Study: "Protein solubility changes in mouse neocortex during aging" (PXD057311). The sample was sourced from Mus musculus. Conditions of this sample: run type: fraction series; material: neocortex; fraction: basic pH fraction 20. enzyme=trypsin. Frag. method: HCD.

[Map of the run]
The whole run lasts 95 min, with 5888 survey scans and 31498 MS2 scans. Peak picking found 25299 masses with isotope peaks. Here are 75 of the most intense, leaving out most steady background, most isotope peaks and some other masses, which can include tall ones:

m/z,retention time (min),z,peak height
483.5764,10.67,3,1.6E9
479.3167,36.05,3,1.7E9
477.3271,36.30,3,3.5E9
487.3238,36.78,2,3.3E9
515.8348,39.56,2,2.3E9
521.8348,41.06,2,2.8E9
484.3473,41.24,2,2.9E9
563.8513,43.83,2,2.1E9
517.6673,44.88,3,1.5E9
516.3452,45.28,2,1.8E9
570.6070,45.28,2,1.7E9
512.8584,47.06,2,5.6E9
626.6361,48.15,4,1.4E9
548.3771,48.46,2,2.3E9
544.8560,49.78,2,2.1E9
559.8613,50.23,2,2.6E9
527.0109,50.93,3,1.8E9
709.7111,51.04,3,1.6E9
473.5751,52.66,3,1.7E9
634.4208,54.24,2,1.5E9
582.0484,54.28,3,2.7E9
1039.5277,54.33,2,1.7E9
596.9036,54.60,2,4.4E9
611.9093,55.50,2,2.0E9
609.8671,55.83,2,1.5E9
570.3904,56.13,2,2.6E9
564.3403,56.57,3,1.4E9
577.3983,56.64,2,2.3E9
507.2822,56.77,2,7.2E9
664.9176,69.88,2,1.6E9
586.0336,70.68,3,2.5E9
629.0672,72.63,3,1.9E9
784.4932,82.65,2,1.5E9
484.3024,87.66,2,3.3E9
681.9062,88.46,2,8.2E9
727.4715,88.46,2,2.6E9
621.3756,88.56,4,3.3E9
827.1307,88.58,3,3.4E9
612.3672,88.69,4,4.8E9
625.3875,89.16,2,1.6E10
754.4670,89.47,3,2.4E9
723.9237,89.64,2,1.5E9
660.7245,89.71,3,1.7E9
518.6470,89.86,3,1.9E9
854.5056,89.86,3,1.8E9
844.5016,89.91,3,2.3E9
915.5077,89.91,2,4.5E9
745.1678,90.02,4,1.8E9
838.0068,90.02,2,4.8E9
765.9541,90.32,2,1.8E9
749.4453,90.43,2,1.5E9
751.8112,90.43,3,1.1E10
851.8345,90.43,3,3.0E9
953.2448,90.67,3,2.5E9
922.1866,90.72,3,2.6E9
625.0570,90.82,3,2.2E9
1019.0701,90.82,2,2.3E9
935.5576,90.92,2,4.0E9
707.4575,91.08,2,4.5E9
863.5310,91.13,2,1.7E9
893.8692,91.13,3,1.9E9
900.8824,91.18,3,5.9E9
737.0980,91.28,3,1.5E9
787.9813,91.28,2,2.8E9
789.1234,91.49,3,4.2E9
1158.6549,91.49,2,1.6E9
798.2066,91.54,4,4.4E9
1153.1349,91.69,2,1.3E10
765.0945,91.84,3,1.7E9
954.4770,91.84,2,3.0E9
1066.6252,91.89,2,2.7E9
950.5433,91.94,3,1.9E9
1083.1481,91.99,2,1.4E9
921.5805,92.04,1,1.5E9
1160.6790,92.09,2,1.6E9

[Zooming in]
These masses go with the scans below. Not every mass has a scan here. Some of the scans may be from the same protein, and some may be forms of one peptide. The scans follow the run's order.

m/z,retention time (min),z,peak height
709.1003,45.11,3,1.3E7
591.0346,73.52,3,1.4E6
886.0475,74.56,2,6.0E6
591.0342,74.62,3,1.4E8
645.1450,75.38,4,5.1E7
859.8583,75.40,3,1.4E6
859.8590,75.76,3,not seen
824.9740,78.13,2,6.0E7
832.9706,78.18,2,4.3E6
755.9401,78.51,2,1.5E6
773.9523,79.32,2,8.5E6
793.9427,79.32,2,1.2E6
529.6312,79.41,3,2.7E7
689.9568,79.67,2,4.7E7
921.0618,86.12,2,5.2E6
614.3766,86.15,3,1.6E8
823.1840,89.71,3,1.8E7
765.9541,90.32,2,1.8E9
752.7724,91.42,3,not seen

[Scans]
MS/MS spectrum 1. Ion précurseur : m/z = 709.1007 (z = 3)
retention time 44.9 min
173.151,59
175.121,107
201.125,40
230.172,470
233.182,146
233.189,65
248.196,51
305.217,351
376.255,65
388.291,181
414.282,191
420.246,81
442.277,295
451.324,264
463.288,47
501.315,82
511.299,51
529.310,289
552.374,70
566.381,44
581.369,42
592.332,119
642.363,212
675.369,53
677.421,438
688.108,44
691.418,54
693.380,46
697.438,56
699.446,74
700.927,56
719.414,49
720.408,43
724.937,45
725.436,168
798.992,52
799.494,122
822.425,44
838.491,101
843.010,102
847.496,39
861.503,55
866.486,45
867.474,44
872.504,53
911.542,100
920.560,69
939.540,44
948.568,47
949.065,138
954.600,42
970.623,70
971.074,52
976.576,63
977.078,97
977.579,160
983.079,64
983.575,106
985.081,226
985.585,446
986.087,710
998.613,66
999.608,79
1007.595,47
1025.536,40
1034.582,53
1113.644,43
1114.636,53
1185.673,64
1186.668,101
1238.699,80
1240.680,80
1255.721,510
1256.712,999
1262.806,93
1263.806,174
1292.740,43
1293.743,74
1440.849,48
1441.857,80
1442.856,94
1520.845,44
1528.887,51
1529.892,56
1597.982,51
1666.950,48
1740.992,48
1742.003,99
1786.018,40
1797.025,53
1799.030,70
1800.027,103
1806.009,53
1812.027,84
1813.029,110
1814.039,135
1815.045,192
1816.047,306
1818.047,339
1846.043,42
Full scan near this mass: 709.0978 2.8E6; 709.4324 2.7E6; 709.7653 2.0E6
ID: (tmtpro)-HSPVFSGK(tmtpro)PEK(tmtpro) (prob. 50%)
Peaks accounted for:
| m/z | ion |
|---|---|
| 305.22 | whole tag |
| 414.28 | a1 |
| 442.28 | b1 |
| 451.32 | y1 |
| 501.32 | a2 |
| 511.30 | b2-H2O |
| 529.31 | b2 |
| 677.42 | y3 |
| 697.44 | a4 |
| 700.93 | y7++ |
| 724.94 | b8++ |
| 725.44 | b4 |
| 798.99 | y9++ |
| 872.50 | b5 |
| 1528.89 | b9-NH3 |
| 1529.89 | b9-NH3 isotope |

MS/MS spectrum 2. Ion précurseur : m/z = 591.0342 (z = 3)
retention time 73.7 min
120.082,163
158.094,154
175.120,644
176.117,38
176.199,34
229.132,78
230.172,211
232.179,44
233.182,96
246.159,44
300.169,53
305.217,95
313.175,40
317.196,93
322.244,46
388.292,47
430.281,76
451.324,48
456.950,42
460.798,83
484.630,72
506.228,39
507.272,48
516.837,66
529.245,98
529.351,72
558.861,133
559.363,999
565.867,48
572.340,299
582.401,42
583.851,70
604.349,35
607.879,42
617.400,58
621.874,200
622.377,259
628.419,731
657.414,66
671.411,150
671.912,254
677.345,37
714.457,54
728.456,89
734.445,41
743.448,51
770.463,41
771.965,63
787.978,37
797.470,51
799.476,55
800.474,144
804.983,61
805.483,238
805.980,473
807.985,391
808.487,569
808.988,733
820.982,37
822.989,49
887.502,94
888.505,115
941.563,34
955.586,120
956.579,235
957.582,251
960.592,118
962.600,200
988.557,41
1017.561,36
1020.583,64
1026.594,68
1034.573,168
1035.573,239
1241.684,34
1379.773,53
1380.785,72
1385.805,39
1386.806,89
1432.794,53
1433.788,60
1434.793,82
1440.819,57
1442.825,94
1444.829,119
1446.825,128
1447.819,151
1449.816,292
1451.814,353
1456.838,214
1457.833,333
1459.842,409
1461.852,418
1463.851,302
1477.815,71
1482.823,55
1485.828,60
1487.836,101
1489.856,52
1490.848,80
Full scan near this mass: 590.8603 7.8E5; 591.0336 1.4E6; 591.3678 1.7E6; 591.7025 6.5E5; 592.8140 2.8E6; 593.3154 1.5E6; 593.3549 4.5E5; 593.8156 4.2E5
ID: (tmtpro)-K(tmtpro)FSGDVVLAAR (prob. 99%)
Peaks accounted for:
| m/z | ion |
|---|---|
| 120.08 | immonium F |
| 158.09 | y1-NH3 |
| 175.12 | y1 |
| 229.13 | y2-NH3 |
| 246.16 | y2 |
| 300.17 | y3-NH3 |
| 305.22 | whole tag |
| 317.20 | y3 |
| 430.28 | y4 |
| 529.35 | y5 |
| 572.34 | b5++ |
| 621.87 | b6++ |
| 622.38 | b6++ isotope |
| 628.42 | y6 |
| 671.41 | b7++ |
| 743.45 | y7 |
| 800.47 | y8 |
| 887.50 | y9 |
| 1034.57 | y10 |

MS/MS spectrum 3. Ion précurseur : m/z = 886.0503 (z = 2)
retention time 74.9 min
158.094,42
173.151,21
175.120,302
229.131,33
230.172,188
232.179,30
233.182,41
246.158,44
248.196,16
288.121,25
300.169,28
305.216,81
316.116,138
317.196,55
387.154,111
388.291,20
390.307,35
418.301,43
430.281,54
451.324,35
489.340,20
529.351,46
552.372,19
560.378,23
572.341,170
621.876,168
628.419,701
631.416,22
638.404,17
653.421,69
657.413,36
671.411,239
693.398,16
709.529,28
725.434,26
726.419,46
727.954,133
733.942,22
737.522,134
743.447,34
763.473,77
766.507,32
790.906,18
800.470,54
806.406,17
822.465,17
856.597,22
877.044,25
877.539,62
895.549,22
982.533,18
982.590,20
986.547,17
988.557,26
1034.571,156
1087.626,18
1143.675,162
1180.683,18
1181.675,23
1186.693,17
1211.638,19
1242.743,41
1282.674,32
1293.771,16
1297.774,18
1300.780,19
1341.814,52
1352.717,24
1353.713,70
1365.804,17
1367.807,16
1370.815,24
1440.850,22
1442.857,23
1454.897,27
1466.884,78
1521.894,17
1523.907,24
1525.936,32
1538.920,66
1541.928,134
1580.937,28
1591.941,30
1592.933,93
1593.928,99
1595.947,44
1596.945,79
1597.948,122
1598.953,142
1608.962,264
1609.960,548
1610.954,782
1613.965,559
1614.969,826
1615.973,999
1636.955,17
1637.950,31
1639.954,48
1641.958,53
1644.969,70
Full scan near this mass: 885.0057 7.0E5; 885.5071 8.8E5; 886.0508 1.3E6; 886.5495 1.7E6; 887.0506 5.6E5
Same neutral mass as scan 2, in a different charge state. Recurring here: scan 2's y2, y3, y4, y5, y6, y7, y8 and y10.
ID: (tmtpro)-K(tmtpro)FSGDVVLAAR (prob. 99%)
Peaks accounted for:
| m/z | ion |
|---|---|
| 158.09 | y1-NH3 |
| 175.12 | y1 |
| 229.13 | y2-NH3 |
| 246.16 | y2 |
| 300.17 | y3-NH3 |
| 305.22 | whole tag |
| 317.20 | y3 |
| 430.28 | y4 |
| 529.35 | y5 |
| 572.34 | b5++ |
| 621.88 | b6++ |
| 628.42 | y6 |
| 671.41 | b7++ |
| 709.53 | a1 |
| 725.43 | y7-H2O |
| 726.42 | y7-NH3 |
| 727.95 | b8++ |
| 737.52 | b1 |
| 743.45 | y7 |
| 763.47 | b9++ |
| 800.47 | y8 |
| 856.60 | a2 |
| 877.04 | precursor-H2O++ |
| 877.54 | precursor-NH3++ |
| 1034.57 | y10 |
| 1143.68 | b5 |
| 1242.74 | b6 |
| 1341.81 | b7 |
| 1454.90 | b8 |
| 1525.94 | b9 |

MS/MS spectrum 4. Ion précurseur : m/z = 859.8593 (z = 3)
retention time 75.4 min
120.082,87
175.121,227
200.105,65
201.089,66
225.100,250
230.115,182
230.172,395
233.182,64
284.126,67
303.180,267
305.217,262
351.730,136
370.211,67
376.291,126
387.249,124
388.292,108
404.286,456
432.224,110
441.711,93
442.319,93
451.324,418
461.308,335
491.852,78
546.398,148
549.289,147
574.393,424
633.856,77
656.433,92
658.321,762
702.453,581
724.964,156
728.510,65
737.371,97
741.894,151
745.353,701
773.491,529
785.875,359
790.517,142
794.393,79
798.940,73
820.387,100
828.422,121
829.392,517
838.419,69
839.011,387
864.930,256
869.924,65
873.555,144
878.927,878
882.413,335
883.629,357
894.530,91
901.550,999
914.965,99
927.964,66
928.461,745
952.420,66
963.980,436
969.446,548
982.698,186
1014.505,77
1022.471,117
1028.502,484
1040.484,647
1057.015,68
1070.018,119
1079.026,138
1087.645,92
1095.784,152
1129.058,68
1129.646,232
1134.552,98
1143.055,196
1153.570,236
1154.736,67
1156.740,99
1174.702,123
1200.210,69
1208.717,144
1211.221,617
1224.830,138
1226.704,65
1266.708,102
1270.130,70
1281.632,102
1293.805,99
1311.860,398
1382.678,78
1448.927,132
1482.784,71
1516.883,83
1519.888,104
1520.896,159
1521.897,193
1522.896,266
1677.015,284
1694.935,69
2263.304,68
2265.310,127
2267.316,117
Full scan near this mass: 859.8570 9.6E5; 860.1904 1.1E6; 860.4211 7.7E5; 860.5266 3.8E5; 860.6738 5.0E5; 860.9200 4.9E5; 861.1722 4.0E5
ID: (tmtpro)-VGLQAQPMHSELVK(tmtpro)K(tmtpro) (prob. 99%)
Peaks accounted for:
| m/z | ion |
|---|---|
| 305.22 | whole tag |
| 370.21 | internal GLQA |
| 376.29 | a1 |
| 404.29 | b1 |
| 442.32 | y2++ |
| 451.32 | y1 |
| 461.31 | b2 |
| 491.85 | y3++ |
| 546.40 | a3 |
| 574.39 | b3 |
| 633.86 | b9++ |
| 656.43 | y6++ |
| 702.45 | b4 |
| 724.96 | y7++ |
| 741.89 | b11++ |
| 773.49 | b5 |
| 839.01 | y9++ |
| 873.56 | a6 |
| 883.63 | y2 |
| 894.53 | y10-NH3++ |
| 901.55 | b6 |
| 982.70 | y3 |
| 1087.65 | y14++ |
| 1095.78 | y4 |
| 1129.65 | b8 |
| 1224.83 | y5 |
| 1266.71 | b9 |
| 1311.86 | y6 |
| 1448.93 | y7 |
| 1482.78 | b11 |
| 1677.02 | y9 |
| 1694.94 | b13 |

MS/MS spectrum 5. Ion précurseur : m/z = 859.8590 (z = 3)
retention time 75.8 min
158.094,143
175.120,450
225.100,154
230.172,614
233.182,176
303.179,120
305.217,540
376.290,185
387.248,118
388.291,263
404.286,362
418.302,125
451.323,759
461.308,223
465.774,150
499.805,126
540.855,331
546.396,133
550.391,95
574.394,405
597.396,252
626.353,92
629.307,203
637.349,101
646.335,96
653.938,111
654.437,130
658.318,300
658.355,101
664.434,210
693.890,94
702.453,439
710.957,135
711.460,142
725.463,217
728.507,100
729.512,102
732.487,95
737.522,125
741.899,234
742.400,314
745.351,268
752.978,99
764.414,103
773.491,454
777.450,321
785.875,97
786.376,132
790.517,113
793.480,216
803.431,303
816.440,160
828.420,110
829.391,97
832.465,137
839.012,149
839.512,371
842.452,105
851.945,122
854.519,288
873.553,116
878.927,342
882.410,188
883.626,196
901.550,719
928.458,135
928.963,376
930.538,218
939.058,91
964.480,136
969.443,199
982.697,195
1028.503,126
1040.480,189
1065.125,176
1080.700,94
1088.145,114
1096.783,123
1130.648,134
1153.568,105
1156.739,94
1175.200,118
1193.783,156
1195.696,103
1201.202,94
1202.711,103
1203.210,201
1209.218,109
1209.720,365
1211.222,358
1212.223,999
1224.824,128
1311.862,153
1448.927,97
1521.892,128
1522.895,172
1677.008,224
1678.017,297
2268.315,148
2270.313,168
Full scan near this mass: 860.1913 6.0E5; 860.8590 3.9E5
The same precursor as scan 4 and at about the same time. The peaks in common include that scan's y1, y2, y3, y5, y6, y7, y9 and y9++.
ID: (tmtpro)-VGLQAQPMHSELVK(tmtpro)K(tmtpro) (prob. 99%)
Peaks accounted for:
| m/z | ion |
|---|---|
| 305.22 | whole tag |
| 376.29 | a1 |
| 404.29 | b1 |
| 451.32 | y1 |
| 461.31 | b2 |
| 546.40 | a3 |
| 574.39 | b3 |
| 702.45 | b4 |
| 741.90 | b11++ |
| 742.40 | b11++ isotope |
| 773.49 | b5 |
| 839.01 | y9++ |
| 873.55 | a6 |
| 883.63 | y2 |
| 901.55 | b6 |
| 982.70 | y3 |
| 1224.82 | y5 |
| 1311.86 | y6 |
| 1448.93 | y7 |
| 1677.01 | y9 |
| 1678.02 | y9 isotope |

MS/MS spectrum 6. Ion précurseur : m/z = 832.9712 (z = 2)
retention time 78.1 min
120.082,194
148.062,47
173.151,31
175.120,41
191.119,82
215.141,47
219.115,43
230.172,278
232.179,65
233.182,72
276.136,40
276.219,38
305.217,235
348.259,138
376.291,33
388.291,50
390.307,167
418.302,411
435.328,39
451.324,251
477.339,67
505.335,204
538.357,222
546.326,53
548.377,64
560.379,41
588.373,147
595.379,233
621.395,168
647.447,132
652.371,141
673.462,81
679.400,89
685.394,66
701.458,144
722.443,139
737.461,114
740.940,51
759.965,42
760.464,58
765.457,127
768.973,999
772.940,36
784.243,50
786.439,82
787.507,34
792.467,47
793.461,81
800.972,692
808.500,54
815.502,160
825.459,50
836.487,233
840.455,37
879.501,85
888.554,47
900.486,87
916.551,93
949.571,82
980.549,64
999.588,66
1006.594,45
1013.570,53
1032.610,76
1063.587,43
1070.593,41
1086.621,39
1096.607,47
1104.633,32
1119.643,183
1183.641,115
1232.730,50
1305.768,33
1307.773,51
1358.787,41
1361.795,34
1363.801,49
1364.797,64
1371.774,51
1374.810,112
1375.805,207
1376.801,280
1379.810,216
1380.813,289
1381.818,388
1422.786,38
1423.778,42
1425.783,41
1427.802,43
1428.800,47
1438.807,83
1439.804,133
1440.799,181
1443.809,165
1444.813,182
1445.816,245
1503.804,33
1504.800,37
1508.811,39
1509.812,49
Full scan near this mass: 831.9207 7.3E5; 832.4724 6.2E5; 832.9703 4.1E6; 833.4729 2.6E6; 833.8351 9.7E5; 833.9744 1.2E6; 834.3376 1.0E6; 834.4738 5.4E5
ID: (tmtpro)-LSM(ox)INTM(ox)SK(tmtpro) (prob. 99%)
Peaks accounted for:
| m/z | ion |
|---|---|
| 305.22 | whole tag |
| 390.31 | a1 |
| 418.30 | b1 |
| 451.32 | y1 |
| 477.34 | a2 |
| 505.34 | b2 |
| 538.36 | y2 |
| 588.37 | b3-CH4SO |
| 621.40 | y3-CH4SO |
| 652.37 | b3 |
| 685.39 | y3 |
| 701.46 | b4-CH4SO |
| 722.44 | y4-CH4SO |
| 737.46 | a4 |
| 765.46 | b4 |
| 786.44 | y4 |
| 800.97 | precursor-CH4SO++ |
| 815.50 | b5-CH4SO |
| 836.49 | y5-CH4SO |
| 879.50 | b5 |
| 900.49 | y5 |
| 916.55 | b6-CH4SO |
| 949.57 | y6-CH4SO |
| 980.55 | b6 |
| 1013.57 | y6 |
| 1063.59 | b7-CH4SO |
| 1096.61 | y7-CH4SO |
| 1183.64 | y8-CH4SO |

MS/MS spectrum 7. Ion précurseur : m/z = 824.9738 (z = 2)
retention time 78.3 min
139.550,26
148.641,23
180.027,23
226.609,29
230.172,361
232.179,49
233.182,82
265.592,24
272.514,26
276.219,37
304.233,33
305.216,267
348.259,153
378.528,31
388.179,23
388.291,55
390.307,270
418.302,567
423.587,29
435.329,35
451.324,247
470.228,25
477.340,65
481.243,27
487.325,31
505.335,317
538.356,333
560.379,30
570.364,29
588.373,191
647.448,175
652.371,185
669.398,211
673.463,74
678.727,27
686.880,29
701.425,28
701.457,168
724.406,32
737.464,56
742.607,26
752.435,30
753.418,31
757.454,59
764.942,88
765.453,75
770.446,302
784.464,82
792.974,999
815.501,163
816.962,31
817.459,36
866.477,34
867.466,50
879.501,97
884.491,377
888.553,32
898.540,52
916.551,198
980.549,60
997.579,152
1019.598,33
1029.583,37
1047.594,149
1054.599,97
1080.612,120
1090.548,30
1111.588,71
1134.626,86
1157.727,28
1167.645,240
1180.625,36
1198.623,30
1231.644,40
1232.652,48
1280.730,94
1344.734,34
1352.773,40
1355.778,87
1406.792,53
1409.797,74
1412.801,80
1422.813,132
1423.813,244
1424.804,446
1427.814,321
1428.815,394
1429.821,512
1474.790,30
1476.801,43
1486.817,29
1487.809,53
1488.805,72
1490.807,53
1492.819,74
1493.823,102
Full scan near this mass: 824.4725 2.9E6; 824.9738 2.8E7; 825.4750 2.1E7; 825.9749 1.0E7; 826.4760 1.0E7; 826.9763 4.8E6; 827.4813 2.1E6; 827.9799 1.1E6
Relative to scan 6, the neutral mass is about 15.99 Da lighter. Recurring here: that scan's b1, b2, b3, b4, b5, b6, y1 and y2. Moved by the same mass: scan 6's y3 to 669.40, y4 to 770.45, y5 to 884.49, y6 to 997.58.
ID: (tmtpro)-LSM(ox)INTMSK(tmtpro) (prob. 99%)
Peaks accounted for:
| m/z | ion |
|---|---|
| 305.22 | whole tag |
| 390.31 | a1 |
| 418.30 | b1 |
| 451.32 | y1 |
| 477.34 | a2 |
| 487.33 | b2-H2O |
| 505.34 | b2 |
| 538.36 | y2 |
| 588.37 | b3-CH4SO |
| 652.37 | b3 |
| 669.40 | y3 |
| 701.46 | b4-CH4SO |
| 737.46 | a4 |
| 752.44 | y4-H2O |
| 753.42 | y4-NH3 |
| 765.45 | b4 |
| 770.45 | y4 |
| 792.97 | precursor-CH4SO++ |
| 815.50 | b5-CH4SO |
| 866.48 | y5-H2O |
| 867.47 | y5-NH3 |
| 879.50 | b5 |
| 884.49 | y5 |
| 916.55 | b6-CH4SO |
| 980.55 | b6 |
| 997.58 | y6 |
| 1047.59 | b7-CH4SO |
| 1080.61 | y7-CH4SO |
| 1111.59 | b7 |
| 1134.63 | b8-CH4SO |
| 1167.65 | y8-CH4SO |
| 1198.62 | b8 |
| 1231.64 | y8 |
| 1232.65 | y8 isotope |

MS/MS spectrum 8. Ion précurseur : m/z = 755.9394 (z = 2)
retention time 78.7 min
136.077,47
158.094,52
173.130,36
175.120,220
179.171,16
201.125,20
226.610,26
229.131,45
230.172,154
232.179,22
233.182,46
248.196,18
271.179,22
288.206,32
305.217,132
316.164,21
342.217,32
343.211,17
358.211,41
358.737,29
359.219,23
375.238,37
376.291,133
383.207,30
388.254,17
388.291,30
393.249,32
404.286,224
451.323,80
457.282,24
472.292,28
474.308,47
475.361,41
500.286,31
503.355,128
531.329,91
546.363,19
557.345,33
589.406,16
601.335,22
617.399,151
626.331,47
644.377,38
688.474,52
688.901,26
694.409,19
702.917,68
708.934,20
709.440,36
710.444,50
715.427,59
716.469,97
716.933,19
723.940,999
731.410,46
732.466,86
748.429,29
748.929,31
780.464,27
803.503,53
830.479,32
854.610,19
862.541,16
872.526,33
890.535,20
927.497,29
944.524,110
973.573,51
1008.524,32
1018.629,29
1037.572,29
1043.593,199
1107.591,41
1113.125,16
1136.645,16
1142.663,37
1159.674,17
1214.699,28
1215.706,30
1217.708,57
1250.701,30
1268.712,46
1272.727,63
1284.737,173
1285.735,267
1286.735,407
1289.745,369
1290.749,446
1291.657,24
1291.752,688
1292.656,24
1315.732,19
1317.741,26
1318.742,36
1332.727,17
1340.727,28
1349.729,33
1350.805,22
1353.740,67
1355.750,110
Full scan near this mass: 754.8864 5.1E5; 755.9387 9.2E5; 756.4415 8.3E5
ID: (tmtpro)-VVNVSSM(ox)VSLR (prob. 99%)
Peaks accounted for:
| m/z | ion |
|---|---|
| 158.09 | y1-NH3 |
| 175.12 | y1 |
| 271.18 | y2-NH3 |
| 288.21 | y2 |
| 305.22 | whole tag |
| 358.21 | y3-NH3 |
| 375.24 | y3 |
| 376.29 | a1 |
| 404.29 | b1 |
| 457.28 | y4-NH3 |
| 474.31 | y4 |
| 475.36 | a2 |
| 503.36 | b2 |
| 557.35 | y5-CH4SO |
| 589.41 | a3 |
| 617.40 | b3 |
| 644.38 | y6-CH4SO |
| 688.47 | a4 |
| 716.47 | b4 |
| 723.94 | precursor-CH4SO++ |
| 731.41 | y7-CH4SO |
| 803.50 | b5 |
| 830.48 | y8-CH4SO |
| 862.54 | a6 |
| 872.53 | b6-H2O |
| 890.54 | b6 |
| 944.52 | y9-CH4SO |
| 973.57 | b7-CH4SO |
| 1008.52 | y9 |
| 1037.57 | b7 |
| 1043.59 | y10-CH4SO |
| 1107.59 | y10 |
| 1136.65 | b8 |
| 1159.67 | b9-CH4SO |
| 1318.74 | b10-H2O |

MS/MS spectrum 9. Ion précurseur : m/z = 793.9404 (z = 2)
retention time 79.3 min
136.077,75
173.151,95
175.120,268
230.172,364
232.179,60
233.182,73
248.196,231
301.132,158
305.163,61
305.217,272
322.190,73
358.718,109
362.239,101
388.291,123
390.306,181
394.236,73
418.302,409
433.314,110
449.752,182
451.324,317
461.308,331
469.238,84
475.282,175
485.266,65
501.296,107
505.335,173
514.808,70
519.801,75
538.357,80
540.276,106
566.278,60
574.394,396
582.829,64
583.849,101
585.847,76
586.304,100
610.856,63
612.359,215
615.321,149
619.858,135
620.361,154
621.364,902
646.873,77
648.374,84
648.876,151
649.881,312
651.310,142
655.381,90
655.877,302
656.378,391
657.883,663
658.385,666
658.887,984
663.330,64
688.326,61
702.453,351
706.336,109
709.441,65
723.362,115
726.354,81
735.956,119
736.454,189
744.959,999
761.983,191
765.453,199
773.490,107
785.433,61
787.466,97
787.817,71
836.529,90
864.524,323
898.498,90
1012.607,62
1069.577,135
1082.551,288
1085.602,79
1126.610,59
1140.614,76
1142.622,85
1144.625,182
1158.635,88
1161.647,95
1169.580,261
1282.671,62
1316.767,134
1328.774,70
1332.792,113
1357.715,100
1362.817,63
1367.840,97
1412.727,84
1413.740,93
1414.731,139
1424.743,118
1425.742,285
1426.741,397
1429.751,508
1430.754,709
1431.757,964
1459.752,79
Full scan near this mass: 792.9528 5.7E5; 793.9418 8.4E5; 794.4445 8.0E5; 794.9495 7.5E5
ID: (tmtpro)-LSPYVHYTFR (prob. 99%)
Peaks accounted for:
| m/z | ion |
|---|---|
| 136.08 | immonium Y |
| 175.12 | y1 |
| 305.16 | y2-NH3 |
| 305.22 | whole tag |
| 322.19 | y2 |
| 390.31 | a1 |
| 418.30 | b1 |
| 501.30 | b6++ |
| 505.34 | b2 |
| 574.39 | a3 |
| 582.83 | b7++ |
| 586.30 | y4 |
| 706.34 | y5-NH3 |
| 723.36 | y5 |
| 765.45 | b4 |
| 785.43 | precursor-NH3++ |
| 836.53 | a5 |
| 864.52 | b5 |
| 1082.55 | y8 |
| 1169.58 | y9 |

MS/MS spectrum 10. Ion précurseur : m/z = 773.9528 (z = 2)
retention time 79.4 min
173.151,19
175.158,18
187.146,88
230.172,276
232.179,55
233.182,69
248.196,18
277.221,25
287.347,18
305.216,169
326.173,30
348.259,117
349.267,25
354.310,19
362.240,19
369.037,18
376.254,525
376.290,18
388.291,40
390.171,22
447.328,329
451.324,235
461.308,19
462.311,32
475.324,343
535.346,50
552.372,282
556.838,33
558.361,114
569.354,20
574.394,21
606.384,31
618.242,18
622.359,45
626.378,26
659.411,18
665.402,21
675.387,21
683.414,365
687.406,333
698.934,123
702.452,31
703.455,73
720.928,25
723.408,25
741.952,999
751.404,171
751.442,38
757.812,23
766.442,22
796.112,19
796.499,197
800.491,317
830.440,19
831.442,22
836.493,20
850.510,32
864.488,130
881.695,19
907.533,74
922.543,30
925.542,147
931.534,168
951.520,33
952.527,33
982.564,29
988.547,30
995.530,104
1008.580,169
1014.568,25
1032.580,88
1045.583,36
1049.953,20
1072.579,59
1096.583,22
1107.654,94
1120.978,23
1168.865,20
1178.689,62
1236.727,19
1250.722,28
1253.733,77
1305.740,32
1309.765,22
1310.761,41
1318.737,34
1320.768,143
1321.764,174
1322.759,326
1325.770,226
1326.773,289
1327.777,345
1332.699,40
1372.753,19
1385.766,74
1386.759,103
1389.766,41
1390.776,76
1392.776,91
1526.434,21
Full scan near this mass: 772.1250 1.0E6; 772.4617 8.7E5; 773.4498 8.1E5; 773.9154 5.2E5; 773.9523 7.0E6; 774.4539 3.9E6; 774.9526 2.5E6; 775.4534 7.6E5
ID: (tmtpro)-AVM(ox)EIMTK(tmtpro) (prob. 99%)
Peaks accounted for:
| m/z | ion |
|---|---|
| 305.22 | whole tag |
| 348.26 | a1 |
| 376.25 | b1 |
| 390.17 | internal M(ox)EI |
| 447.33 | a2 |
| 451.32 | y1 |
| 475.32 | b2 |
| 535.35 | y2-NH3 |
| 552.37 | y2 |
| 558.36 | b3-CH4SO |
| 622.36 | b3 |
| 665.40 | y3-H2O |
| 683.41 | y3 |
| 687.41 | b4-CH4SO |
| 723.41 | a4 |
| 741.95 | precursor-CH4SO++ |
| 751.40 | b4 |
| 796.50 | y4 |
| 800.49 | b5-CH4SO |
| 836.49 | a5 |
| 864.49 | b5 |
| 907.53 | y5-H2O |
| 925.54 | y5 |
| 931.53 | b6-CH4SO |
| 995.53 | b6 |
| 1008.58 | y6-CH4SO |
| 1032.58 | b7-CH4SO |
| 1072.58 | y6 |
| 1096.58 | b7 |
| 1107.65 | y7-CH4SO |

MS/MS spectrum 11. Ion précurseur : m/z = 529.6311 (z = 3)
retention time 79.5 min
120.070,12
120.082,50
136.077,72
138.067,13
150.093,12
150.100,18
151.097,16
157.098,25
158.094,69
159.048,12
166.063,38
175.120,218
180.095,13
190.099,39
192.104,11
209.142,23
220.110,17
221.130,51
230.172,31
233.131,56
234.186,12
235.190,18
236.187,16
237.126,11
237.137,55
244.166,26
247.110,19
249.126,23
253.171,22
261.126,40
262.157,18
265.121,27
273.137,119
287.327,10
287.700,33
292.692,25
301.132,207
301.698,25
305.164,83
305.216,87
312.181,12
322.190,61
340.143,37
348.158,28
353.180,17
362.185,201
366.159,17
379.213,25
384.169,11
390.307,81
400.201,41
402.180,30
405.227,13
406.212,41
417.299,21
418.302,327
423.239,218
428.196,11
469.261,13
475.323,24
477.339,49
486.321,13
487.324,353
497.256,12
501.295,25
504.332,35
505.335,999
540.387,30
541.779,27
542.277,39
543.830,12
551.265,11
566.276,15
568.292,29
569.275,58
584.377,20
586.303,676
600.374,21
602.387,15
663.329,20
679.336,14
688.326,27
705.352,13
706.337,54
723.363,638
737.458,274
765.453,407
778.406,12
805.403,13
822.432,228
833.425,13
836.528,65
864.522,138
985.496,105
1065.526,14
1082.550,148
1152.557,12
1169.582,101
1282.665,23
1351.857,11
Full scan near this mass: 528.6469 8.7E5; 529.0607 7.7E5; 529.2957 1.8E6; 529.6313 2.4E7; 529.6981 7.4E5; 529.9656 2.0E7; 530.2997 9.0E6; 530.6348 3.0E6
The same neutral mass as scan 9, at another charge and at about the same time. The peaks in common include scan 9's b5, b6++, y1, y2, y4, y5, y8 and y9.
ID: (tmtpro)-LSPYVHYTFR (prob. 99%)
Peaks accounted for:
| m/z | ion |
|---|---|
| 120.08 | immonium F |
| 136.08 | immonium Y |
| 158.09 | y1-NH3 |
| 175.12 | y1 |
| 209.14 | internal VH-CO |
| 221.13 | internal TF-CO |
| 233.13 | internal PY-CO |
| 237.13 | internal YT-CO |
| 237.14 | internal VH |
| 247.11 | internal YT-H2O |
| 249.13 | internal TF |
| 261.13 | internal PY |
| 265.12 | internal YT |
| 273.14 | internal HY-CO |
| 301.13 | internal HY |
| 305.16 | y2-NH3 |
| 305.22 | whole tag |
| 322.19 | y2 |
| 348.16 | internal SPY |
| 353.18 | y5-H2O++ |
| 362.19 | y5++ |
| 384.17 | internal HYT-H2O |
| 390.31 | a1 |
| 400.20 | internal YVH |
| 402.18 | internal HYT |
| 405.23 | y3-H2O |
| 406.21 | y3-NH3 |
| 418.30 | b1 |
| 423.24 | y3 |
| 477.34 | a2 |
| 487.32 | b2-H2O |
| 497.26 | internal PYVH |
| 501.30 | b6++ |
| 505.34 | b2 |
| 541.78 | y8++ |
| 568.29 | y4-H2O |
| 569.28 | y4-NH3 |
| 584.38 | b3-H2O |
| 586.30 | y4 |
| 602.39 | b3 |
| 705.35 | y5-H2O |
| 706.34 | y5-NH3 |
| 723.36 | y5 |
| 737.46 | a4 |
| 765.45 | b4 |
| 805.40 | y6-NH3 |
| 822.43 | y6 |
| 836.53 | a5 |
| 864.52 | b5 |
| 985.50 | y7 |
| 1065.53 | y8-NH3 |
| 1082.55 | y8 |
| 1152.56 | y9-NH3 |
| 1169.58 | y9 |

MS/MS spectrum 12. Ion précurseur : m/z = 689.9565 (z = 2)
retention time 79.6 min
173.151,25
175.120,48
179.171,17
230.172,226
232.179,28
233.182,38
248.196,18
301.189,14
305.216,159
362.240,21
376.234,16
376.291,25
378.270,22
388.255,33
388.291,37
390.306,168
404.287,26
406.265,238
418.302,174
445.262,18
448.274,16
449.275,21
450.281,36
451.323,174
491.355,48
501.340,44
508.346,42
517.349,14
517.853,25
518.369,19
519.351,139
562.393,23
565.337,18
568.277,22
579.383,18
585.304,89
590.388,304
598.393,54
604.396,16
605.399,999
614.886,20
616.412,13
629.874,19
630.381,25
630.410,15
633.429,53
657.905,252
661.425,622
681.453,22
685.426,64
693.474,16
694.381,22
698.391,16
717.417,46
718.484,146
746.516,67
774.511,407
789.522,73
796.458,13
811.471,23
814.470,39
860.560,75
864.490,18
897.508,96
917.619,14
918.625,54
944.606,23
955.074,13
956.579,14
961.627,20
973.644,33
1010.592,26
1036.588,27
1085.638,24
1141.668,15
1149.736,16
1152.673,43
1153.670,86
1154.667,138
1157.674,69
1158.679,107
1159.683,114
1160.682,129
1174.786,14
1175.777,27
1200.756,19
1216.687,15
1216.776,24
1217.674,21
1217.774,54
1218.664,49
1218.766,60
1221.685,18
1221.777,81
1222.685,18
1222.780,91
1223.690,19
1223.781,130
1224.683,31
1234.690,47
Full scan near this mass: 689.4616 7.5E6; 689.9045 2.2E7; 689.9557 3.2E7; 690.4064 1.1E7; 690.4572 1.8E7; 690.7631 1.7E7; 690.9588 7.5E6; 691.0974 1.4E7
ID: (tmtpro)-TIAALPGK(tmtpro) (prob. 99%)
Peaks accounted for:
| m/z | ion |
|---|---|
| 305.22 | whole tag |
| 378.27 | a1 |
| 406.27 | b1 |
| 451.32 | y1 |
| 491.36 | a2 |
| 501.34 | b2-H2O |
| 508.35 | y2 |
| 519.35 | b2 |
| 562.39 | a3 |
| 590.39 | b3 |
| 605.40 | y3 |
| 633.43 | a4 |
| 661.43 | b4 |
| 718.48 | y4 |
| 746.52 | a5 |
| 774.51 | b5 |
| 789.52 | y5 |
| 860.56 | y6 |
| 973.64 | y7 |

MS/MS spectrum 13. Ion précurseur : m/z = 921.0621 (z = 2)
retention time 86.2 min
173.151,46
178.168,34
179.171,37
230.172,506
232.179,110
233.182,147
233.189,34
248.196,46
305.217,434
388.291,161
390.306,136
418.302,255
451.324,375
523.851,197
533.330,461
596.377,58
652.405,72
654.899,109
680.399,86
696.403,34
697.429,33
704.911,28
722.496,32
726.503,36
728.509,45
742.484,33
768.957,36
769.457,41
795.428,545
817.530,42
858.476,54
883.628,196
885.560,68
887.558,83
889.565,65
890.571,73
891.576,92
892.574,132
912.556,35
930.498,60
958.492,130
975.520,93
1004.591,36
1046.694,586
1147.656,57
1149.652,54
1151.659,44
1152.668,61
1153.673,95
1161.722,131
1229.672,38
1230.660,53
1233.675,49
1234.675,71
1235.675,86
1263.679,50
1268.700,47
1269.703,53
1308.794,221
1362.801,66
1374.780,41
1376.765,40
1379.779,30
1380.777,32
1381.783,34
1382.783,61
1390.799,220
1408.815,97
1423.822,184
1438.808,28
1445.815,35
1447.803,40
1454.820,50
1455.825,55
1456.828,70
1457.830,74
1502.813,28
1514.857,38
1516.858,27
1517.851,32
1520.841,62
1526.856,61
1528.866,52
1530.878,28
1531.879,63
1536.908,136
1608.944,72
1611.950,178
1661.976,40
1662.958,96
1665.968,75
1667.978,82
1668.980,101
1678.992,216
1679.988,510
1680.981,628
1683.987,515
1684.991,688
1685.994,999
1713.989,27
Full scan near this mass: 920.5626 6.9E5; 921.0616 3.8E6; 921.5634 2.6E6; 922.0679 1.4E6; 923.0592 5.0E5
ID: (tmtpro)-LDFDYK(tmtpro)K(tmtpro) (prob. 99%)
Peaks accounted for:
| m/z | ion |
|---|---|
| 305.22 | whole tag |
| 390.31 | a1 |
| 418.30 | b1 |
| 451.32 | y1 |
| 533.33 | b2 |
| 652.41 | a3 |
| 654.90 | y5++ |
| 680.40 | b3 |
| 795.43 | b4 |
| 858.48 | internal FDYK(tmtpro) |
| 883.63 | y2 |
| 912.56 | precursor-NH3++ |
| 930.50 | a5 |
| 958.49 | b5 |
| 1046.69 | y3 |
| 1161.72 | y4 |
| 1308.79 | y5 |
| 1362.80 | a6 |
| 1390.80 | b6 |
| 1423.82 | y6 |

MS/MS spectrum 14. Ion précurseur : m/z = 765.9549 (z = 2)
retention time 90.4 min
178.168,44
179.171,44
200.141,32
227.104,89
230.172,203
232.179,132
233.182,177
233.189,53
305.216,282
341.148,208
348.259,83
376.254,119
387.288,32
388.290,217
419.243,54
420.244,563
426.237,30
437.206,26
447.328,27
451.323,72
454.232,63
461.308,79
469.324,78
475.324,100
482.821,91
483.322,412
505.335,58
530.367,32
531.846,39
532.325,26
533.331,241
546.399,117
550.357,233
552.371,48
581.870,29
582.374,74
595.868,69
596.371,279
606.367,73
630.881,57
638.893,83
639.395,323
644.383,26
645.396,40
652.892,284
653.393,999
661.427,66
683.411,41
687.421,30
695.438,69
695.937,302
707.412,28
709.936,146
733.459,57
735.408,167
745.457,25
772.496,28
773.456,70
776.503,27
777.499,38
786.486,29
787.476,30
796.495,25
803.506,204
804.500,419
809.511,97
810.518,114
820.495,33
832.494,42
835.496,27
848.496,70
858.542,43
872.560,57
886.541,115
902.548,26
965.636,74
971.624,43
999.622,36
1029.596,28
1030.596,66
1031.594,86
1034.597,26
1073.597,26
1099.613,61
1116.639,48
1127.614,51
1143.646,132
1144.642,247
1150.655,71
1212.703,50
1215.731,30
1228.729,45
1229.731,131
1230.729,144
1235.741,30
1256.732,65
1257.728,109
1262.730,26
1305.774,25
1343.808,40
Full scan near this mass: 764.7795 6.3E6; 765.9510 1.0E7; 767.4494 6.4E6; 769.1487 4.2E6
Relative to scan 10, the neutral mass is about 16.00 Da lighter. Shared peaks include that scan's b1, b2, y1, y2, y3 and y4. Shifted by that mass: that scan's b3 to 606.37, b4 to 735.41, b5 to 848.50.
ID: (tmtpro)-AVMEIMTK(tmtpro) (prob. 90%)
Peaks accounted for:
| m/z | ion |
|---|---|
| 305.22 | whole tag |
| 348.26 | a1 |
| 376.25 | b1 |
| 447.33 | a2 |
| 451.32 | y1 |
| 475.32 | b2 |
| 552.37 | y2 |
| 606.37 | b3 |
| 683.41 | y3 |
| 707.41 | a4 |
| 735.41 | b4 |
| 796.50 | y4 |
| 820.50 | a5 |
| 848.50 | b5 |

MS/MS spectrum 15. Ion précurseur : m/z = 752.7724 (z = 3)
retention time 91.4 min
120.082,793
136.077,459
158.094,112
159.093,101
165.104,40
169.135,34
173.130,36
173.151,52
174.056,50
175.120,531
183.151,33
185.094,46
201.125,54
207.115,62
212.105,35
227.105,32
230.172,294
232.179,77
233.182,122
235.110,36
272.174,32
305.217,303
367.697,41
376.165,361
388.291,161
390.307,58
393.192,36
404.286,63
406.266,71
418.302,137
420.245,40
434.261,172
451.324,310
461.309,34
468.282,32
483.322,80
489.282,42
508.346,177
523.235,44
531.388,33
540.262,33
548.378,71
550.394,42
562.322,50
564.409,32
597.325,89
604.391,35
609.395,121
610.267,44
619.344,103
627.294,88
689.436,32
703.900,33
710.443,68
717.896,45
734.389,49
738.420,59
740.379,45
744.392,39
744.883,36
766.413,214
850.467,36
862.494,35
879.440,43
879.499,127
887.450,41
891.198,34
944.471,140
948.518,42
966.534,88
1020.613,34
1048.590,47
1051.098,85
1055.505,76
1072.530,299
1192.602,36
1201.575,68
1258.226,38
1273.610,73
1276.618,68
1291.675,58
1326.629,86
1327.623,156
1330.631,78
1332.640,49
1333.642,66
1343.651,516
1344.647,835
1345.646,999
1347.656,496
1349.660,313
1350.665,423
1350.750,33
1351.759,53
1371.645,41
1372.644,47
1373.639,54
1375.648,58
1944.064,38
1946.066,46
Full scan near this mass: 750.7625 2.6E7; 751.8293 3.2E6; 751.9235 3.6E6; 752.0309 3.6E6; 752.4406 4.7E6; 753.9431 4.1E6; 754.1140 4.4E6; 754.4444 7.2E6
ID: (tmtpro)-IK(tmtpro)DVLAEFNEGGSLR (prob. 50%)
Peaks accounted for:
| m/z | ion |
|---|---|
| 120.08 | immonium F |
| 158.09 | y1-NH3 |
| 175.12 | y1 |
| 305.22 | whole tag |
| 390.31 | a1 |
| 418.30 | b1 |
| 483.32 | b3++ |
| 489.28 | y5 |
| 540.26 | y10++ |
| 689.44 | b7++ |
| 879.44 | y8 |
| 1192.60 | y11 |
| 1291.68 | y12 |

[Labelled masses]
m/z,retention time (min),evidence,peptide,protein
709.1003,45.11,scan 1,(tmtpro)-HSPVFSGK(tmtpro)PEK(tmtpro) (only a guess),"Ank2, if the peptide is right"
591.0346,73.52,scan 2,(tmtpro)-K(tmtpro)FSGDVVLAAR,Cbr1
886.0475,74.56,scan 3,(tmtpro)-K(tmtpro)FSGDVVLAAR,Cbr1
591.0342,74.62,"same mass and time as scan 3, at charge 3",(tmtpro)-K(tmtpro)FSGDVVLAAR,Cbr1
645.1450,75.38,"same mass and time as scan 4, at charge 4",(tmtpro)-VGLQAQPMHSELVK(tmtpro)K(tmtpro),Ank2
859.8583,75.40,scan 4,(tmtpro)-VGLQAQPMHSELVK(tmtpro)K(tmtpro),Ank2
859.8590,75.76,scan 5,(tmtpro)-VGLQAQPMHSELVK(tmtpro)K(tmtpro),Ank2
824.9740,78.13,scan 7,(tmtpro)-LSM(ox)INTMSK(tmtpro),Sh3gl2
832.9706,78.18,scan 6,(tmtpro)-LSM(ox)INTM(ox)SK(tmtpro),Sh3gl2
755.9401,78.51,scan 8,(tmtpro)-VVNVSSM(ox)VSLR,Cbr1
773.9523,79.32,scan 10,(tmtpro)-AVM(ox)EIMTK(tmtpro),Sh3gl2
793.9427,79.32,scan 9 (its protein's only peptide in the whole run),(tmtpro)-LSPYVHYTFR,L1cam (rests on one peptide)
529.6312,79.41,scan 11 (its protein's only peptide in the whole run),(tmtpro)-LSPYVHYTFR,L1cam (rests on one peptide)
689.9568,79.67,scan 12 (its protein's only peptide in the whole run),(tmtpro)-TIAALPGK(tmtpro),Hdac6 (rests on one peptide)
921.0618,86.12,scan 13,(tmtpro)-LDFDYK(tmtpro)K(tmtpro),Sh3gl2 (or a close relative)
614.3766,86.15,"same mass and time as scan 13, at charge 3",(tmtpro)-LDFDYK(tmtpro)K(tmtpro),Sh3gl2 (or a close relative)
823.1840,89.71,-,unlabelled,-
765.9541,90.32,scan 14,(tmtpro)-AVMEIMTK(tmtpro),Sh3gl2
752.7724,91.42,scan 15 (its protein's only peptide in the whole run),(tmtpro)-IK(tmtpro)DVLAEFNEGGSLR (uncertain),"Dgkg, if the peptide is right (rests on one peptide)"

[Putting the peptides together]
- Scans 2, 3 and 8: 2 peptides of Carbonyl reductase [NADPH] 1 (Cbr1, P48758). These scans cover residues 28-38 and 135-145 of its 277 residues.
- Scans 6, 7, 10, 13 and 14: 3 peptides of Endophilin-A1 (Sh3gl2, Q62420). These scans cover residues 46-53, 68-76 and 166-172 of its 352 residues. 1 of the peptides could also come from a close relative.